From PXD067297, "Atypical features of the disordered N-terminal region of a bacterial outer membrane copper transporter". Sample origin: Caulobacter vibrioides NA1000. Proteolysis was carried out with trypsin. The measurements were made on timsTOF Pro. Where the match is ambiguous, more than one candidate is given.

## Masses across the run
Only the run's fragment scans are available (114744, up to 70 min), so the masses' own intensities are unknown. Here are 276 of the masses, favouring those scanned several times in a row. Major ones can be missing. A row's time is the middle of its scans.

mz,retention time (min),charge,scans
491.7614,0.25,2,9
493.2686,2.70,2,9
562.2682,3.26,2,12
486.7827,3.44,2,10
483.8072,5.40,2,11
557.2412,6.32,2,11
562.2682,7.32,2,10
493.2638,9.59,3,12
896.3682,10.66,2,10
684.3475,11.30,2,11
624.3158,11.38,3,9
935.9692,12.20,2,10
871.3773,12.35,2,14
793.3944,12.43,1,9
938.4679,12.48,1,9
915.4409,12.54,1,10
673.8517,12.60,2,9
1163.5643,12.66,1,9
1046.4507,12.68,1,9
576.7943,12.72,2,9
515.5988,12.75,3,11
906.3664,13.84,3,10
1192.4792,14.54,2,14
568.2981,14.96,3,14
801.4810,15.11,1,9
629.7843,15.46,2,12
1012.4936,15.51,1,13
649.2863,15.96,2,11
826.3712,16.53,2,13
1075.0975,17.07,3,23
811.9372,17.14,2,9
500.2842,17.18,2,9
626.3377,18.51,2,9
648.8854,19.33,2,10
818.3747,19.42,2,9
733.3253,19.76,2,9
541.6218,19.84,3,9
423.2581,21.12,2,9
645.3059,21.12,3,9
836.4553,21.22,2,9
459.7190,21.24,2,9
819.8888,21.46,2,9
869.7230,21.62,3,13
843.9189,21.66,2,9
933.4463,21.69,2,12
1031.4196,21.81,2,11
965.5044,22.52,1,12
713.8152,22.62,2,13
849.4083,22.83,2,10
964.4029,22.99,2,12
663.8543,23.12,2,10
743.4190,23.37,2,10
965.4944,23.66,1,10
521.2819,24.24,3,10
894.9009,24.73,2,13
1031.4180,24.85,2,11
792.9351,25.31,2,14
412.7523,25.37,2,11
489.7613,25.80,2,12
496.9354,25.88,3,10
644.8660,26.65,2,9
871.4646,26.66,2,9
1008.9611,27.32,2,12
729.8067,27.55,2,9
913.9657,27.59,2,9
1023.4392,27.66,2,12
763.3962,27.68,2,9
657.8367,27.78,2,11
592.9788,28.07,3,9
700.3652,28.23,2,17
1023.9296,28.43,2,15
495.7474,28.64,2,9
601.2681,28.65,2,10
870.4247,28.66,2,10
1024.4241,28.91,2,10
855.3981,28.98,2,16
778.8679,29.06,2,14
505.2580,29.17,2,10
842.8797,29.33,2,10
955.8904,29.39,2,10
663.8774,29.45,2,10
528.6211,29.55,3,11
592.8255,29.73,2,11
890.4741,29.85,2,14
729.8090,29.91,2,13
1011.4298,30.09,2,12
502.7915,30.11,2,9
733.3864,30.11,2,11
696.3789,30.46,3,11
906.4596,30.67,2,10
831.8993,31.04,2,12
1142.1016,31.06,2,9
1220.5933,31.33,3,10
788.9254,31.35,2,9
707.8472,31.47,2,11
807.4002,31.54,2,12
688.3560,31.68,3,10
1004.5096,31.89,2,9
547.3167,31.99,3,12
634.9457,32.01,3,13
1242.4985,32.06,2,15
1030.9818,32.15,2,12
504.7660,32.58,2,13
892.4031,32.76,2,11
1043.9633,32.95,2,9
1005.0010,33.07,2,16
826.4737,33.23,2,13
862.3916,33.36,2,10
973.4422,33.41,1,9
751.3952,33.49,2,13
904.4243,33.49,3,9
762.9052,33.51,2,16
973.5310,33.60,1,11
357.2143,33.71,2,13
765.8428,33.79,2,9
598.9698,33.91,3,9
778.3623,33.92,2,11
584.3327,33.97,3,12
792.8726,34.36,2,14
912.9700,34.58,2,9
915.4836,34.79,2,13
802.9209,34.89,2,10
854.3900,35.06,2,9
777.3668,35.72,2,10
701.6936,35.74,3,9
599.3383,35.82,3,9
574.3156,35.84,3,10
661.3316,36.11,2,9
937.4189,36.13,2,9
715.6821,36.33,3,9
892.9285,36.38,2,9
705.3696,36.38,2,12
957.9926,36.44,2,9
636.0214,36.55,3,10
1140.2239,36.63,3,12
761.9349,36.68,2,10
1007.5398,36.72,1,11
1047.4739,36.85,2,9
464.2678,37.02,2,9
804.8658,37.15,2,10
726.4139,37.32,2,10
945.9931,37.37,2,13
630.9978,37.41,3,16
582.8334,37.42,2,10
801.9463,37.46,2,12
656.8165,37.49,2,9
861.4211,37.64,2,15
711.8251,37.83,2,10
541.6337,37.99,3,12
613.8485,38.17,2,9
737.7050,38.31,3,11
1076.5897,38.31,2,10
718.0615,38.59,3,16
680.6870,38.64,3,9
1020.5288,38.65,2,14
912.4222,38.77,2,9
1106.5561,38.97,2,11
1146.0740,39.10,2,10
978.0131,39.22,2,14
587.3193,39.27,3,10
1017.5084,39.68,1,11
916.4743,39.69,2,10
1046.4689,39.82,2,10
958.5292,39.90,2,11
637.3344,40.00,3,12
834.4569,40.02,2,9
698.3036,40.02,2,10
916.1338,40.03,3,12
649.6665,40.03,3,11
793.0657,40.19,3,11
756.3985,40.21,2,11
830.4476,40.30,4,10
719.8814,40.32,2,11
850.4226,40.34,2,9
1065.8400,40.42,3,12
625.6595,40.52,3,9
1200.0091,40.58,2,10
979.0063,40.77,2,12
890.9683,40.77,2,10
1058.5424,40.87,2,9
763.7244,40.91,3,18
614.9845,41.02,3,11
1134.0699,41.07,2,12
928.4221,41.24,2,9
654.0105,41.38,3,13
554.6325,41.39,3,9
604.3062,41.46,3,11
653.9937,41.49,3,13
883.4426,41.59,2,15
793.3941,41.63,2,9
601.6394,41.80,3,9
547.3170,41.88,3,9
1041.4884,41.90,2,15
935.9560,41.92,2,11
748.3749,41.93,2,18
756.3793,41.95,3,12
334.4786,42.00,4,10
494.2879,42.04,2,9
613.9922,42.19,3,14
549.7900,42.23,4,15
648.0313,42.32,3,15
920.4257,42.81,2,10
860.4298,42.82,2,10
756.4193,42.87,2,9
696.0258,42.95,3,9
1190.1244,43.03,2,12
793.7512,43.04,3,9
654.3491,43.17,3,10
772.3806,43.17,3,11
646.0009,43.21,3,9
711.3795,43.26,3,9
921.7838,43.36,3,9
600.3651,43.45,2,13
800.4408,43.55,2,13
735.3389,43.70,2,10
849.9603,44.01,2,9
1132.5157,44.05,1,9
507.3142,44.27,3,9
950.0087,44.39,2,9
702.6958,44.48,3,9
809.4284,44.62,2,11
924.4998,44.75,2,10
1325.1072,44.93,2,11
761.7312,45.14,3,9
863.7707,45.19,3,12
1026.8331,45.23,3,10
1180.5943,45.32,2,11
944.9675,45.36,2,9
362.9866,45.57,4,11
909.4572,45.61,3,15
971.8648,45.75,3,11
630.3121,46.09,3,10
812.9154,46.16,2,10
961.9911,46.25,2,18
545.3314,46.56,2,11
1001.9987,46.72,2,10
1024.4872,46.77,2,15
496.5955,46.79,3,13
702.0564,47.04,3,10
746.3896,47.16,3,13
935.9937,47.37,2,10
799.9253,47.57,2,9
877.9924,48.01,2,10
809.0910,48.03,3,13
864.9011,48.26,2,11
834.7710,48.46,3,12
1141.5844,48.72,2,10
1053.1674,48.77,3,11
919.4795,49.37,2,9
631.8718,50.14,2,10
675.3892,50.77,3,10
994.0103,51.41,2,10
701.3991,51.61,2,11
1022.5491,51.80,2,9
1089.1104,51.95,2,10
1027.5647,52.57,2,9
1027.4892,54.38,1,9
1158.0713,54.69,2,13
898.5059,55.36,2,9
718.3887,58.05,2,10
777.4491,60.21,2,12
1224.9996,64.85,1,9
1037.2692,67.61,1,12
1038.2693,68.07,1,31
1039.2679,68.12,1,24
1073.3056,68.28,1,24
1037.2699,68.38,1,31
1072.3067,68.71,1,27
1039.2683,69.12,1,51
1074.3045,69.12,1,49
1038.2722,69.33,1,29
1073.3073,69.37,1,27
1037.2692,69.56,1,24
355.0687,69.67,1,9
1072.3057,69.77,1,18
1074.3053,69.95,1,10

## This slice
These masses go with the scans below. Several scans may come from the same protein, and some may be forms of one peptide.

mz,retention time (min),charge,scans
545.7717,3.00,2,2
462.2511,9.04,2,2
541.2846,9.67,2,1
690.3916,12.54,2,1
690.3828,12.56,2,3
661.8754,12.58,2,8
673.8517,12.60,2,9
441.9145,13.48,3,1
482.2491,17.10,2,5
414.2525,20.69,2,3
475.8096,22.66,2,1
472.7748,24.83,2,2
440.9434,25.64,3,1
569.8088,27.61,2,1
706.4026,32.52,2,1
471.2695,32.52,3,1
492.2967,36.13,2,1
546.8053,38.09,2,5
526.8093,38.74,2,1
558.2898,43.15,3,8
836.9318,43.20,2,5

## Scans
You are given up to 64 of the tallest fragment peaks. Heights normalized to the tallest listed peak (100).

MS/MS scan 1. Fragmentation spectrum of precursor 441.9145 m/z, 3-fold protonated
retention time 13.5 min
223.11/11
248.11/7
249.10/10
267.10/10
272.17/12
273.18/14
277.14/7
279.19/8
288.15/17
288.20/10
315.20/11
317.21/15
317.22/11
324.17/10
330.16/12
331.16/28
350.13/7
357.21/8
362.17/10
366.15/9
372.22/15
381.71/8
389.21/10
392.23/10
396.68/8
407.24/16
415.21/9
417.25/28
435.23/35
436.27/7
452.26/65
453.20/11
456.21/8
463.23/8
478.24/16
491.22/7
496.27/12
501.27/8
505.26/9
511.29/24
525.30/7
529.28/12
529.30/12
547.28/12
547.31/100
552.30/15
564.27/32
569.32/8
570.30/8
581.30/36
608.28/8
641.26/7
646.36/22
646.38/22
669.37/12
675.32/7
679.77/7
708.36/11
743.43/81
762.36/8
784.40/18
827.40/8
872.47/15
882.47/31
What each peak is: y5 = 547.31 | y7 = 743.43 | b4 = 452.26 | b5 = 581.30 | b4-NH3 = 435.23 | b5-NH3 = 564.27 | b6-NH3++ = 331.16 | y6 = 646.38 | y7++ = 372.22 | y8 = 872.47 | y9-H2O++ = 496.27 | y5-H2O = 529.30 | b3 = 315.20 | y3 = 317.22 | internal-SVH = 324.17 | b7++ = 389.21 | y9++ = 505.26 | internal-VHEP = 463.23
Plausible peptides:
* KSVHEPVQ[Deamidated]TGLK - firm, 98%
Source protein: ATP synthase subunit alpha (atpA, B8H5I2)

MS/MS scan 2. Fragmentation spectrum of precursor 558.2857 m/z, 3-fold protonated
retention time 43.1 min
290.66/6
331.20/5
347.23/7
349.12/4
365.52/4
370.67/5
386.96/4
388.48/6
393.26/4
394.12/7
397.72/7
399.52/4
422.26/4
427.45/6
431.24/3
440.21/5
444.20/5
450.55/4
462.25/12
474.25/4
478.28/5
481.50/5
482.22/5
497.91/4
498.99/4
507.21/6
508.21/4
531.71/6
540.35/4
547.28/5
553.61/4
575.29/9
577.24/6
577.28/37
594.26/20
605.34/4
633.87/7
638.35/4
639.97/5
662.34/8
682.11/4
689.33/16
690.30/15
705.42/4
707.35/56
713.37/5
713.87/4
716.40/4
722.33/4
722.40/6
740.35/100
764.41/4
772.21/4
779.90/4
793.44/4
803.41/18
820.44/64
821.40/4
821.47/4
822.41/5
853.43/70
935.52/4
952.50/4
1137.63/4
What each peak is: y6 = 740.35 | y7 = 853.43 | b8 = 820.44 | b7 = 707.35 | y5 = 577.28 | b6 = 594.26 | b8-NH3 = 803.41 | b7-H2O = 689.33 | y4 = 462.25 | internal-YDD = 394.12 | y3 = 347.23 | y13++ = 722.40 | b6-NH3 = 577.24 | internal-IYDD = 507.21 | y6++ = 370.67 | y6-H2O = 722.33
Plausible peptides:
* DNGLHGLIIYDDLSK - firm, 99%
Source protein: ATP synthase subunit alpha (atpA, B8H5I2)

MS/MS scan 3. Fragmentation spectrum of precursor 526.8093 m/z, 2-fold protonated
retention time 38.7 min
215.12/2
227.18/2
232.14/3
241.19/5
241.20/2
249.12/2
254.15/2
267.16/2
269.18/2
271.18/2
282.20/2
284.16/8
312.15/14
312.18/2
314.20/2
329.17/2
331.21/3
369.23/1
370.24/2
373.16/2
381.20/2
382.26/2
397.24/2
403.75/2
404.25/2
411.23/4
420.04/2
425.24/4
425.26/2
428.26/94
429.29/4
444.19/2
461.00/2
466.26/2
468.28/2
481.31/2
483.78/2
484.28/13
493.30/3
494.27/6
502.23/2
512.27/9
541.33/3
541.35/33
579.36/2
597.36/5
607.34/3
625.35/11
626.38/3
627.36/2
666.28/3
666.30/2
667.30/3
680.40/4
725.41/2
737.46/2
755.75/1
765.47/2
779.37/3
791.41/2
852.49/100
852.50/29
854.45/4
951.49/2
What each peak is: y8 = 852.49 | y4 = 428.26 | y5 = 541.35 | internal-IDT[Dehydrated] = 312.15 | a5 = 484.28 | b6 = 625.35 | b5 = 512.27 | b5-H2O = 494.27 | y4-NH3 = 411.23 | internal-IDT[Dehydrated]L = 425.24 | b6-H2O = 607.34 | y3 = 331.21 | y2 = 232.14 | y7 = 737.46 | internal-LI = 227.18 | y2-NH3 = 215.12 | y7++ = 369.23
Plausible peptides:
* SIDT[Dehydrated]LIPVGR - fair, 75%
* SID[Dehydrated]TLIPVGR - speculative, 15%
Source protein: ATP synthase subunit alpha (atpA, B8H5I2)

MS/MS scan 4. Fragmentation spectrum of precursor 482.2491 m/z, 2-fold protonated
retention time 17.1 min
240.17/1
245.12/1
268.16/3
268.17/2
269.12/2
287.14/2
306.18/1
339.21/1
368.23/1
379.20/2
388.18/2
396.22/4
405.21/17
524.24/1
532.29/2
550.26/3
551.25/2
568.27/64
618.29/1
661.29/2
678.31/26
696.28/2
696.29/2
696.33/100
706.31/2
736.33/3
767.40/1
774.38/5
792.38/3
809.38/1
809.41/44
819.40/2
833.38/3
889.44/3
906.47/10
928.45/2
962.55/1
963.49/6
What each peak is: y5 = 696.33 | y4 = 568.27 | y6 = 809.41 | y3 = 405.21 | y7 = 906.47 | precursor = 963.49 | b4 = 396.22 | y7-NH3 = 889.44 | y4-H2O = 550.26 | b3 = 268.16 | y6-NH3 = 792.38 | y4-NH3 = 551.25 | y3-NH3 = 388.18 | y2-NH3 = 287.14 | b4-NH3 = 379.20 | a4 = 368.23 | a3 = 240.17
Plausible peptides:
* GPIQYTER - firm, 99%
Source protein: ATP synthase subunit alpha (atpA, B8H5I2)

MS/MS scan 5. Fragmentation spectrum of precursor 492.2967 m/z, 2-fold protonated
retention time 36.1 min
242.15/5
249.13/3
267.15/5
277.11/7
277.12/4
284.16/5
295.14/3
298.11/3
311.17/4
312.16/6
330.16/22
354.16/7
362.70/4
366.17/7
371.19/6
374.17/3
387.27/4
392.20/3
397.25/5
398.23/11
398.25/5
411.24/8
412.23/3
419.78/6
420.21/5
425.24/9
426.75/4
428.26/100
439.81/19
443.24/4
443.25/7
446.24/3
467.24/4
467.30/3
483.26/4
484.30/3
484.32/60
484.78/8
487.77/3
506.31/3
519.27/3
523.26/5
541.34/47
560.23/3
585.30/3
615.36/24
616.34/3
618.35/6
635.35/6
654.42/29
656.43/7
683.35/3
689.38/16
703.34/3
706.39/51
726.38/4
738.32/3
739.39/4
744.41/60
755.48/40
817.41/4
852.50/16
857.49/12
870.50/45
What each peak is: y4 = 428.26 | y5 = 541.34 | y8 = 870.50 | y7 = 755.48 | y6 = 654.42 | b3 = 330.16 | y8-H2O = 852.50 | b4-H2O = 425.24 | b4 = 443.25 | b3-H2O = 312.16 | y8-H2O++ = 426.75
Plausible peptides:
* IDTLIPVGR - firm, 99%
Source protein: ATP synthase subunit alpha (atpA, B8H5I2)

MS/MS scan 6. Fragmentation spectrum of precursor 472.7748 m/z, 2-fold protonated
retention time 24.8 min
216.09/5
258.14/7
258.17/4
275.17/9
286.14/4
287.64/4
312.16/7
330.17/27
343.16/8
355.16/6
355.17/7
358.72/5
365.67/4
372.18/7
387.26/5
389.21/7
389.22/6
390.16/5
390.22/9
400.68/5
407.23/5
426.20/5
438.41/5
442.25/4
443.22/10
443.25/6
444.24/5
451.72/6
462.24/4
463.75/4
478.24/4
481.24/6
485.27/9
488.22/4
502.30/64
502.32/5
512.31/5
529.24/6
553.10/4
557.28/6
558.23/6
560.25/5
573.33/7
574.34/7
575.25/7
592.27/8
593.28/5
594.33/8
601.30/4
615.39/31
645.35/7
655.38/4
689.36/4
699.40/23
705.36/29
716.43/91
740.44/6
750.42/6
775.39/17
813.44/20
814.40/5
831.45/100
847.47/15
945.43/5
What each peak is: y7 = 831.45 | y6 = 716.43 | y4 = 502.30 | y5 = 615.39 | b3 = 330.17 | y6-NH3 = 699.40 | y7-H2O = 813.44 | y4-NH3 = 485.27 | y2 = 275.17 | y3-NH3 = 372.18 | y3 = 389.21 | b3-H2O = 312.16 | y2-NH3 = 258.14 | b4 = 443.25 | y6++ = 358.72 | y7-H2O++ = 407.23
Plausible peptides:
* IDTILNQK - firm, 99%
Source protein: ATP synthase subunit alpha (atpA, B8H5I2)

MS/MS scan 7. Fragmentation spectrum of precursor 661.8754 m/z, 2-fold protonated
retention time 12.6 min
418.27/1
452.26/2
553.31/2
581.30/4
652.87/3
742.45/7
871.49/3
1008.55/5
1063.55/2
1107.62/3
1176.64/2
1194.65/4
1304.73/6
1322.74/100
Against scan 1, the neutral mass is about 0.99 Da lighter. Shared peaks include scan 1's b4 and b5. Shifted by that mass: scan 1's y7 to 742.45, y8 to 871.49.
What each peak is: precursor = 1322.74 | y7 = 742.45 | y9 = 1008.55 | y11 = 1194.65 | b5 = 581.30 | precursor-H2O++ = 652.87 | y8 = 871.49 | y10 = 1107.62 | b11 = 1176.64 | a5 = 553.31 | b4 = 452.26 | b10 = 1063.55 | y4 = 418.27
Plausible peptides:
* KSVHEPVQTGLK - firm, 99%
Source protein: ATP synthase subunit alpha (atpA, B8H5I2)

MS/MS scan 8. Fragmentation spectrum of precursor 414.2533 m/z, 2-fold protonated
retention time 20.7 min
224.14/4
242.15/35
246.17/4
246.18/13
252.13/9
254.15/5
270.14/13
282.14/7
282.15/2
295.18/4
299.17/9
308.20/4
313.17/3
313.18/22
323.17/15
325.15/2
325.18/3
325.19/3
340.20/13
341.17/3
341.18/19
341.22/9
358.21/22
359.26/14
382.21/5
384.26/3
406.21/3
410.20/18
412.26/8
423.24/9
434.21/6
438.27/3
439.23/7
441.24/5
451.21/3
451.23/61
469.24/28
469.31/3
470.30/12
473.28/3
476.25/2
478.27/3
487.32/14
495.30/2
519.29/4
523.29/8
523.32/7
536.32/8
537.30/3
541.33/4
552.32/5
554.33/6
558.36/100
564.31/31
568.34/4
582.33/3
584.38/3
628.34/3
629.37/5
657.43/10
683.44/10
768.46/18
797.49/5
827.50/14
What each peak is: y5 = 558.36 | b5-H2O = 451.23 | a3 = 242.15 | b6-H2O = 564.31 | b5 = 469.24 | a4 = 313.18 | b4 = 341.18 | b4-H2O = 323.17 | y4 = 487.32 | y3 = 359.26 | precursor = 827.50 | y2 = 246.18 | b3 = 270.14 | y4-NH3 = 470.30 | y6 = 657.43 | b3-H2O = 252.13 | internal-VAQ = 299.17 | internal-QIV = 341.22 | internal-VAQI = 412.26 | a6 = 554.33 | internal-T[Dehydrated]VAQ = 382.21 | internal-T[Dehydrated]VA = 254.15 | a5 = 441.24 | y5-NH3 = 541.33 | y4-H2O = 469.31 | b6 = 582.33
Plausible peptides:
* ST[Dehydrated]VAQIVK - tentative, 50%
* S[Dehydrated]TVAQIVK - tentative, 40%
Source protein: ATP synthase subunit alpha (atpA, B8H5I2)

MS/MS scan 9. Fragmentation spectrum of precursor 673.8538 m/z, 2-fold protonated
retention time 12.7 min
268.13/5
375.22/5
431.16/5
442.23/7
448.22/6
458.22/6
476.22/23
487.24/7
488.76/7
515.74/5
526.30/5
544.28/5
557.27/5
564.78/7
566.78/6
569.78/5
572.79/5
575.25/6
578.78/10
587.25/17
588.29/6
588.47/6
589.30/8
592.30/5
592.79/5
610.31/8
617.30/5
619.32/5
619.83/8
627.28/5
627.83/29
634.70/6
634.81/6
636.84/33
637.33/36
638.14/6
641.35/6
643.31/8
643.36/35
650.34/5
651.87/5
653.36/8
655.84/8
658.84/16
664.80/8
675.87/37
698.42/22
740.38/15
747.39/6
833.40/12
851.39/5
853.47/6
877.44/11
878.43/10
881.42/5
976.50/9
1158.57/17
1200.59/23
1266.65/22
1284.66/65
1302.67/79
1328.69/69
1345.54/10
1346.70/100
What each peak is: nothing assigned
Plausible peptides: unidentified

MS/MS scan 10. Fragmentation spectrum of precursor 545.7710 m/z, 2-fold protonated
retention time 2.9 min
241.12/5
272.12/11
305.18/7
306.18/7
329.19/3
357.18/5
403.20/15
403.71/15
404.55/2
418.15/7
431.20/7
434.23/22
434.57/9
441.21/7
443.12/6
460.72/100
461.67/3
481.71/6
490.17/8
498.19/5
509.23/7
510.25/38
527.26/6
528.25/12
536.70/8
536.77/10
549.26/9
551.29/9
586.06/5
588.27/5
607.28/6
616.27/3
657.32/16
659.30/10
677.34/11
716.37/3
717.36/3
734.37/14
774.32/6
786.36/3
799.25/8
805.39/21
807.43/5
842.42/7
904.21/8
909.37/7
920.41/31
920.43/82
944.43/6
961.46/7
What each peak is: y9++ = 460.72 | y9 = 920.43 | y10++ = 510.25 | y4 = 434.23 | y8 = 805.39 | b7 = 657.32 | y8++ isotope = 403.71 | y8++ = 403.20 | y7 = 734.37 | y6 = 677.34 | precursor-H2O++ = 536.77 | y5 = 549.26 | y3 = 305.18 | b10 = 944.43 | b4 = 357.18 | b8 = 786.36
Plausible peptides:
* AVN[Deamidated]AGKDESAK - firm, 99%
Source protein: ATP synthase subunit alpha (atpA, B8H5I2)

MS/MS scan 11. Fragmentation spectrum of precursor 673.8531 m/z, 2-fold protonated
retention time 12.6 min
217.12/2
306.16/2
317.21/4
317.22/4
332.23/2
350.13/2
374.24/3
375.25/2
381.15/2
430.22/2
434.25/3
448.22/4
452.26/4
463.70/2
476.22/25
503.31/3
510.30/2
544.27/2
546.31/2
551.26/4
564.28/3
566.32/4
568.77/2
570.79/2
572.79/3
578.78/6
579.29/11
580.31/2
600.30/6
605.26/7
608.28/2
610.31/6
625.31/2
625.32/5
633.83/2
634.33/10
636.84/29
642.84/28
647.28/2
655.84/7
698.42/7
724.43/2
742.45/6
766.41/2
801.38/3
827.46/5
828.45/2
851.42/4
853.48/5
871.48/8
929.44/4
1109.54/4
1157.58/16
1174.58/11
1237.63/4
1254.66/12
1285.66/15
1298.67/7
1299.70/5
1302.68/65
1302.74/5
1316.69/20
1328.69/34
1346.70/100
What each peak is: precursor = 1346.70 | b5 = 605.26 | y7 = 742.45 | b8 = 929.44 | y8++ = 448.22 | y3 = 317.22 | b4 = 452.26 | b7 = 801.38 | b4-H2O = 434.25 | y7-H2O = 724.43
Plausible peptides:
* KSVHEPVQTGLK with an aluminium ion in place of three protons (+23.958 Da); the site is not settled - speculative, 35%
Source protein: ATP synthase subunit alpha (atpA, B8H5I2), if the peptide is right

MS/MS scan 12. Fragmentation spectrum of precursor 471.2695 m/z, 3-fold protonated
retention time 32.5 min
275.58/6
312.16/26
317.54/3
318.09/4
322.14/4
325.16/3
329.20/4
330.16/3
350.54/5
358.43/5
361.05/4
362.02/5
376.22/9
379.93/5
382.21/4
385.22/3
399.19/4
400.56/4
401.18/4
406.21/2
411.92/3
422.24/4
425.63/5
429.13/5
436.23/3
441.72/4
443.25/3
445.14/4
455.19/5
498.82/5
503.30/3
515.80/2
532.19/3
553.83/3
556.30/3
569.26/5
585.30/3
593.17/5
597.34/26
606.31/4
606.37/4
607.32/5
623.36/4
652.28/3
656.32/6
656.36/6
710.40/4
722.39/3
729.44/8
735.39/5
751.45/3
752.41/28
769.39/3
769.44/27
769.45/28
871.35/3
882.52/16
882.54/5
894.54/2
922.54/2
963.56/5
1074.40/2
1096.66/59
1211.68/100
What each peak is: y11 = 1211.68 | y10 = 1096.66 | y7-NH3 = 752.41 | y7 = 769.44 | y11-H2O++ = 597.34 | y8 = 882.52 | b4-H2O = 399.19 | y7++ = 385.22 | y5-NH3 = 556.30 | internal-IDTL = 443.25
Plausible peptides:
* SIDTLIPVGRGQR - good, 85%
Source protein: ATP synthase subunit alpha (atpA, B8H5I2)

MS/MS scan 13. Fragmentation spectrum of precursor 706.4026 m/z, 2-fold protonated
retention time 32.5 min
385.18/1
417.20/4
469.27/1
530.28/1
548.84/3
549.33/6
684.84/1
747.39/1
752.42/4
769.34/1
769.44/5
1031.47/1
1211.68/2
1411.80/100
What each peak is: precursor = 1411.80 | y7 = 769.44 | y7-NH3 = 752.42 | b4 = 417.20 | y10++ = 548.84 | y11 = 1211.68 | b5 = 530.28
Plausible peptides:
* SIDTLIPVGRGQR - good, 90%
Source protein: ATP synthase subunit alpha (atpA, B8H5I2)

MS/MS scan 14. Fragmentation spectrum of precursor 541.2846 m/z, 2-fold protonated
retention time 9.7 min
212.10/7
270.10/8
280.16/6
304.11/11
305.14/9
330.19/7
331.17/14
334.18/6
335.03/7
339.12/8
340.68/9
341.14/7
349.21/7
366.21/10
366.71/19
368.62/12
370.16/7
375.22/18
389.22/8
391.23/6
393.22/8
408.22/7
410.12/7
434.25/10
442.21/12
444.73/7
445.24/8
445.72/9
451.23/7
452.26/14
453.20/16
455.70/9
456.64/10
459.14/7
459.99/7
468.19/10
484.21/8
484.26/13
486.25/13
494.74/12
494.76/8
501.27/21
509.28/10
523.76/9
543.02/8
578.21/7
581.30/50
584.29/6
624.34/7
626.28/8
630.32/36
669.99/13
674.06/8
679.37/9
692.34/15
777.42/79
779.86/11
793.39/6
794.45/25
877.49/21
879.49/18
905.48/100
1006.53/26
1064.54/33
Relative to scan 7, the neutral mass is about 241.18 Da lighter. Shared peaks include that scan's b4 and b5. Shifted by that mass: scan 7's y7 to 501.27 (y5 here), y8 to 630.32 (y6 here).
What each peak is: b8 = 905.48 | b7 = 777.42 | b5 = 581.30 | y6 = 630.32 | b9 = 1006.53 | a8 = 877.49 | y5 = 501.27 | b4 = 452.26 | b6-NH3++ = 331.17 | b4-H2O = 434.25 | y3 = 305.14 | b7++ = 389.22 | b8-NH3++ isotope = 445.24 | b9-H2O++ = 494.76 | b8-NH3++ = 444.73
Plausible peptides:
* KSVHEPVQTG - good, 95%
Source protein: ATP synthase subunit alpha (atpA, B8H5I2)

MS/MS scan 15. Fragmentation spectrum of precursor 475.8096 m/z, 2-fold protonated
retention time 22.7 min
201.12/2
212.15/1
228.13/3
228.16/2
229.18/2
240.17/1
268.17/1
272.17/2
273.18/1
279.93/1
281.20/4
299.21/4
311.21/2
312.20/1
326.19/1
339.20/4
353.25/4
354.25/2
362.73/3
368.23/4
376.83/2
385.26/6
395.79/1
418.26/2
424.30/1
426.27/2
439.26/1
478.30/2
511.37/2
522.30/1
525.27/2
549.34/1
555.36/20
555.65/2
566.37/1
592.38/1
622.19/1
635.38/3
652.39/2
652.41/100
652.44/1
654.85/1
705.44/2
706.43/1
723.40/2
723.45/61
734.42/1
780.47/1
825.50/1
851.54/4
What each peak is: y6 = 652.41 | y7 = 723.45 | y5 = 555.36 | y3 = 385.26 | internal-APGI = 339.20 | y3-NH3 = 368.23 | b3-H2O = 281.20 | b3 = 299.21 | y8 = 851.54 | y6-NH3 = 635.38 | y2 = 272.17 | internal-PGIIP = 478.30 | y8++ = 426.27 | b6-NH3 = 549.34 | y7-NH3 = 706.43 | b6 = 566.37
Plausible peptides:
* VKAPGIIPR - firm, 99%
Source protein: ATP synthase subunit alpha (atpA, B8H5I2)

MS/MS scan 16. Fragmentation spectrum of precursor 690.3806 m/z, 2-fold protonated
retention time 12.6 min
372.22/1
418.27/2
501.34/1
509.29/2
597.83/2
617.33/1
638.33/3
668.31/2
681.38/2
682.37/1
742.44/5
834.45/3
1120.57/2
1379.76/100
Compared with scan 7, the neutral mass is about 57.01 Da heavier. The peaks in common include that scan's y4 and y7. Shifted by that mass: that scan's b5 to 638.33, b10 to 1120.57.
What each peak is: precursor = 1379.76 | y7 = 742.44 | b5 = 638.33 | b7 = 834.45 | b10 = 1120.57 | precursor-H2O++ = 681.38 | b4 = 509.29 | y11++ = 597.83 | y4 = 418.27 | b3 = 372.22 | b11++ = 617.33
Plausible peptides:
* K[Carbamidomethyl]SVHEPVQTGLK - fair, 80%
* [Carbamidomethyl]-KSVHEPVQTGLK - speculative, 5%
Source protein: ATP synthase subunit alpha (atpA, B8H5I2)

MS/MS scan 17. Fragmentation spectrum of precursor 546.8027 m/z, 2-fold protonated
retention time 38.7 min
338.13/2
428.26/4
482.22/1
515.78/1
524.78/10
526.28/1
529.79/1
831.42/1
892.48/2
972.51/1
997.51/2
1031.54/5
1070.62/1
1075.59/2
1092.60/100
What each peak is: precursor = 1092.60 | y4 = 428.26 | y8 = 892.48 | b3 = 338.13
Plausible peptides:
* SIDTLIPVGR and a sodium ion in place of a proton (+21.982 Da), position not fixed by the fragments - tentative, 40%
Source protein: ATP synthase subunit alpha (atpA, B8H5I2), if the peptide is right

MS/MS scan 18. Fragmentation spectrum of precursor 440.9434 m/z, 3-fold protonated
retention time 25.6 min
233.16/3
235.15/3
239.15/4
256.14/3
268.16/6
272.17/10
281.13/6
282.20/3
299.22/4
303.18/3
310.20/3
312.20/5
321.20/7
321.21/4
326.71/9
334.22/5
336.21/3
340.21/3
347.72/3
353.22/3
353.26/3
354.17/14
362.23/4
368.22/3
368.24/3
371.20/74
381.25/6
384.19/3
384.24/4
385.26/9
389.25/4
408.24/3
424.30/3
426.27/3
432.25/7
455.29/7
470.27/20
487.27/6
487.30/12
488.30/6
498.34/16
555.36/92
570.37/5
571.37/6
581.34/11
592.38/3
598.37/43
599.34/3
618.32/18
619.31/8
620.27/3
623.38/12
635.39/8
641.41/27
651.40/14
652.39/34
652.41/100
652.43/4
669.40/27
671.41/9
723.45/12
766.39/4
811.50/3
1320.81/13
Compared with scan 15, this peptide measures about 370.20 Da heavier. The peaks in common include that scan's y2, y3, y5, y6, y7 and y8++. Moved by the same mass: that scan's b3 to 669.40 (b6 here).
What each peak is: y6 = 652.41 | y5 = 555.36 | b3 = 371.20 | b5 = 598.37 | b6 = 669.40 | a6 = 641.41 | b4 = 470.27 | y4 = 498.34 | b3-NH3 = 354.17 | b6-H2O = 651.40 | precursor = 1320.81 | y7 = 723.45 | b5-NH3 = 581.34 | y2 = 272.17 | y3 = 385.26 | y6++ = 326.71 | y6-NH3 = 635.39 | internal-PGII = 381.25 | internal-PGI = 268.16 | a5 = 570.37 | y7++ = 362.23 | b2-NH3 = 239.15 | y3-NH3 = 368.24 | y8++ = 426.27
Plausible peptides:
* RVDVKAPGIIPR - firm, 99%
Source protein: ATP synthase subunit alpha (atpA, B8H5I2)

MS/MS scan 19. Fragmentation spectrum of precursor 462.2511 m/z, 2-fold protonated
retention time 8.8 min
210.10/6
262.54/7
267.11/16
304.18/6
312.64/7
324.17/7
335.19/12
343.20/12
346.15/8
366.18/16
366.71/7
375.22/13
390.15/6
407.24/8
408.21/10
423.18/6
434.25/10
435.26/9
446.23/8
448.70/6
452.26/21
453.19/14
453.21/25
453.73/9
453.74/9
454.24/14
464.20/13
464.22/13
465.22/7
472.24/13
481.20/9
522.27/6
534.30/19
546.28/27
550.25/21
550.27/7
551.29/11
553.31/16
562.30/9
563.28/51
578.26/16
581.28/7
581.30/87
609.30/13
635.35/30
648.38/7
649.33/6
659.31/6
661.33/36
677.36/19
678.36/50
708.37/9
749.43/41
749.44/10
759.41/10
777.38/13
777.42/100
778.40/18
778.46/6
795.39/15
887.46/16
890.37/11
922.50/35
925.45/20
Against scan 14, this peptide measures about 158.07 Da lighter. The peaks in common include that scan's b4, b5 and b7. Moved by the same mass: that scan's y5 to 343.20 (y3 here).
What each peak is: b7 = 777.42 | b5 = 581.30 | b6 = 678.36 | a7 = 749.43 | b6-NH3 = 661.33 | b4 = 452.26 | internal-VHE = 366.18 | a5 = 553.31 | y7 = 795.39 | y7-H2O = 777.38 | y4 = 472.24 | y5 = 609.30 | y3 = 343.20 | b4-H2O = 434.25 | b7-H2O = 759.41 | y6 = 708.37 | precursor-NH3++ = 453.74 | internal-SVH = 324.17
Plausible peptides:
* KSVHEPVQ - firm, 99%
Source protein: ATP synthase subunit alpha (atpA, B8H5I2)

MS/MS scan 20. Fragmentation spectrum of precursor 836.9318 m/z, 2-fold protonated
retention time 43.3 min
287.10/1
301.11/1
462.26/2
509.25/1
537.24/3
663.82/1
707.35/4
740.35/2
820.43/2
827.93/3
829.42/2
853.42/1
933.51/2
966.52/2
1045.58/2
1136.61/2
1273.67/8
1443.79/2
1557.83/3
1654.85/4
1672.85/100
The same neutral mass as scan 2, in a different charge state and at about the same time. Shared peaks include that scan's b7, b8, y4, y6 and y7.
What each peak is: precursor = 1672.85 | y11 = 1273.67 | b7 = 707.35 | y14 = 1557.83 | b5 = 537.24 | precursor-H2O++ = 827.93 | y8 = 966.52 | y6 = 740.35 | y10 = 1136.61 | b8 = 820.43 | y4 = 462.26 | b9 = 933.51 | y13 = 1443.79 | b3 = 287.10 | a5 = 509.25 | y7 = 853.42 | b12++ = 663.82
Plausible peptides:
* DNGLHGLIIYDDLSK - firm, 99%
Source protein: ATP synthase subunit alpha (atpA, B8H5I2)

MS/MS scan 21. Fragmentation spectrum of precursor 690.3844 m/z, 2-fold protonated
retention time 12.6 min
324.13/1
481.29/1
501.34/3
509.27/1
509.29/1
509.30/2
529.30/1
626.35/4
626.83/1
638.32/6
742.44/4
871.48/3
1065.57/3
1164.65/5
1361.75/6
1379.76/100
What each peak is: precursor = 1379.76 | b5 = 638.32 | y10 = 1164.65 | y7 = 742.44 | y11++ = 626.35 | y9 = 1065.57 | y8 = 871.48 | y5-NH3 = 529.30 | b4 = 509.29 | a4 = 481.29
Plausible peptides:
* KSVH[Carbamidomethyl]EPVQTGLK - tentative, 40%
Source protein: ATP synthase subunit alpha (atpA, B8H5I2), if the peptide is right

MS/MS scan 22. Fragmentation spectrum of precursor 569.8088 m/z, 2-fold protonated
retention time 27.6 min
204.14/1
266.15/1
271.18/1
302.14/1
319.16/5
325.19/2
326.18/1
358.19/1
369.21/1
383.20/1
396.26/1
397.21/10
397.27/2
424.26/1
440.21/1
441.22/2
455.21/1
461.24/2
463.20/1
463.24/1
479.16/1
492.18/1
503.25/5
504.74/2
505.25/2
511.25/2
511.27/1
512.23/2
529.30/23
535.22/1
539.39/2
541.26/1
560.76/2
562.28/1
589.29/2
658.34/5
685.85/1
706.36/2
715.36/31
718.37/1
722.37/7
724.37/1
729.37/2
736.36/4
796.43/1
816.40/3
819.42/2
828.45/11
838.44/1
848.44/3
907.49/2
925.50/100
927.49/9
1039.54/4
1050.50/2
What each peak is: y9 = 925.50 | y7 = 715.36 | y5 = 529.30 | y8 = 828.45 | internal-PLGE = 397.21 | y6 = 658.34 | y3 = 319.16 | y10 = 1039.54 | internal-NPL = 325.19 | y9-H2O = 907.49 | y10-H2O++ = 511.27 | b4 = 424.26 | y7++ = 358.19 | y2 = 204.14 | y3-NH3 = 302.14
Plausible peptides:
* VNPLGEPIDGK - firm, 99%
Source protein: ATP synthase subunit alpha (atpA, B8H5I2)

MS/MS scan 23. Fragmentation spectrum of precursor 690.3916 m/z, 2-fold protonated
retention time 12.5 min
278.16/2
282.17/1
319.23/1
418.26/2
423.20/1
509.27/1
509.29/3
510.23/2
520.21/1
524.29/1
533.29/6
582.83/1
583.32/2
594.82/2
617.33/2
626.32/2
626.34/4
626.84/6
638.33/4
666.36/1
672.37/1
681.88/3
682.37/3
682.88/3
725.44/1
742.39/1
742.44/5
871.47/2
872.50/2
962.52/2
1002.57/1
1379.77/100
What each peak is: y9++ = 533.29 | y7 = 742.44 | b5 = 638.33 | y11++ = 626.34 | b4 = 509.29 | precursor-NH3++ = 681.88 | y4 = 418.26 | b8 = 962.52 | b11++ = 617.33 | y9-H2O++ = 524.29 | y10++ = 582.83 | y7-NH3 = 725.44
Plausible peptides:
* KSVH[Carbamidomethyl]EPVQTGLK - tentative, 40%
Source protein: ATP synthase subunit alpha (atpA, B8H5I2), if the peptide is right

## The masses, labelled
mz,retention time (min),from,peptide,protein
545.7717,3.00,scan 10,AVN[Deamidated]AGKDESAK,atpA
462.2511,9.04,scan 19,KSVHEPVQ,atpA
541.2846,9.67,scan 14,KSVHEPVQTG,atpA
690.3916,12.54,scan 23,KSVH[Carbamidomethyl]EPVQTGLK (only a guess),"atpA, if the peptide is right"
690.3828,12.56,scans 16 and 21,K[Carbamidomethyl]SVHEPVQTGLK (site uncertain),atpA
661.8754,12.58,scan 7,KSVHEPVQTGLK,atpA
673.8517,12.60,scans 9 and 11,KSVHEPVQTGLK with an aluminium ion in place of three protons (+23.958 Da); the site is not settled (only a guess),"atpA, if the peptide is right"
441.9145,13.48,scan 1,KSVHEPVQ[Deamidated]TGLK,atpA
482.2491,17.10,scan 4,GPIQYTER,atpA
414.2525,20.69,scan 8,ST[Dehydrated]VAQIVK (site uncertain),atpA
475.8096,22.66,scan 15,VKAPGIIPR,atpA
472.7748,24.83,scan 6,IDTILNQK,atpA
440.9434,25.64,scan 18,RVDVKAPGIIPR,atpA
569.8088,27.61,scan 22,VNPLGEPIDGK,atpA
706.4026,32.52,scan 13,SIDTLIPVGRGQR,atpA
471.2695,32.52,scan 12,SIDTLIPVGRGQR,atpA
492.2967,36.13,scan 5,IDTLIPVGR,atpA
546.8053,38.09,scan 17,"SIDTLIPVGR plus a sodium ion in place of a proton (+21.982 Da), site not determined (only a guess)","atpA, if the peptide is right"
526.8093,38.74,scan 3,SIDT[Dehydrated]LIPVGR (site uncertain),atpA
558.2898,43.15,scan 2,DNGLHGLIIYDDLSK,atpA
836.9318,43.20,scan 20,DNGLHGLIIYDDLSK,atpA

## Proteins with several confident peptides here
- Scans 1, 2, 3, 4, 5, 6, 7, 8, 10, 12, 13, 14, 15, 16, 18, 19, 20 and 22: 14 peptides of ATP synthase subunit alpha (atpA, B8H5I2). These scans cover residues 109-127, 129-165, 181-199, 212-219 and 260-274 of its 510 residues. Scans 11, 17, 21 and 23 may belong here too.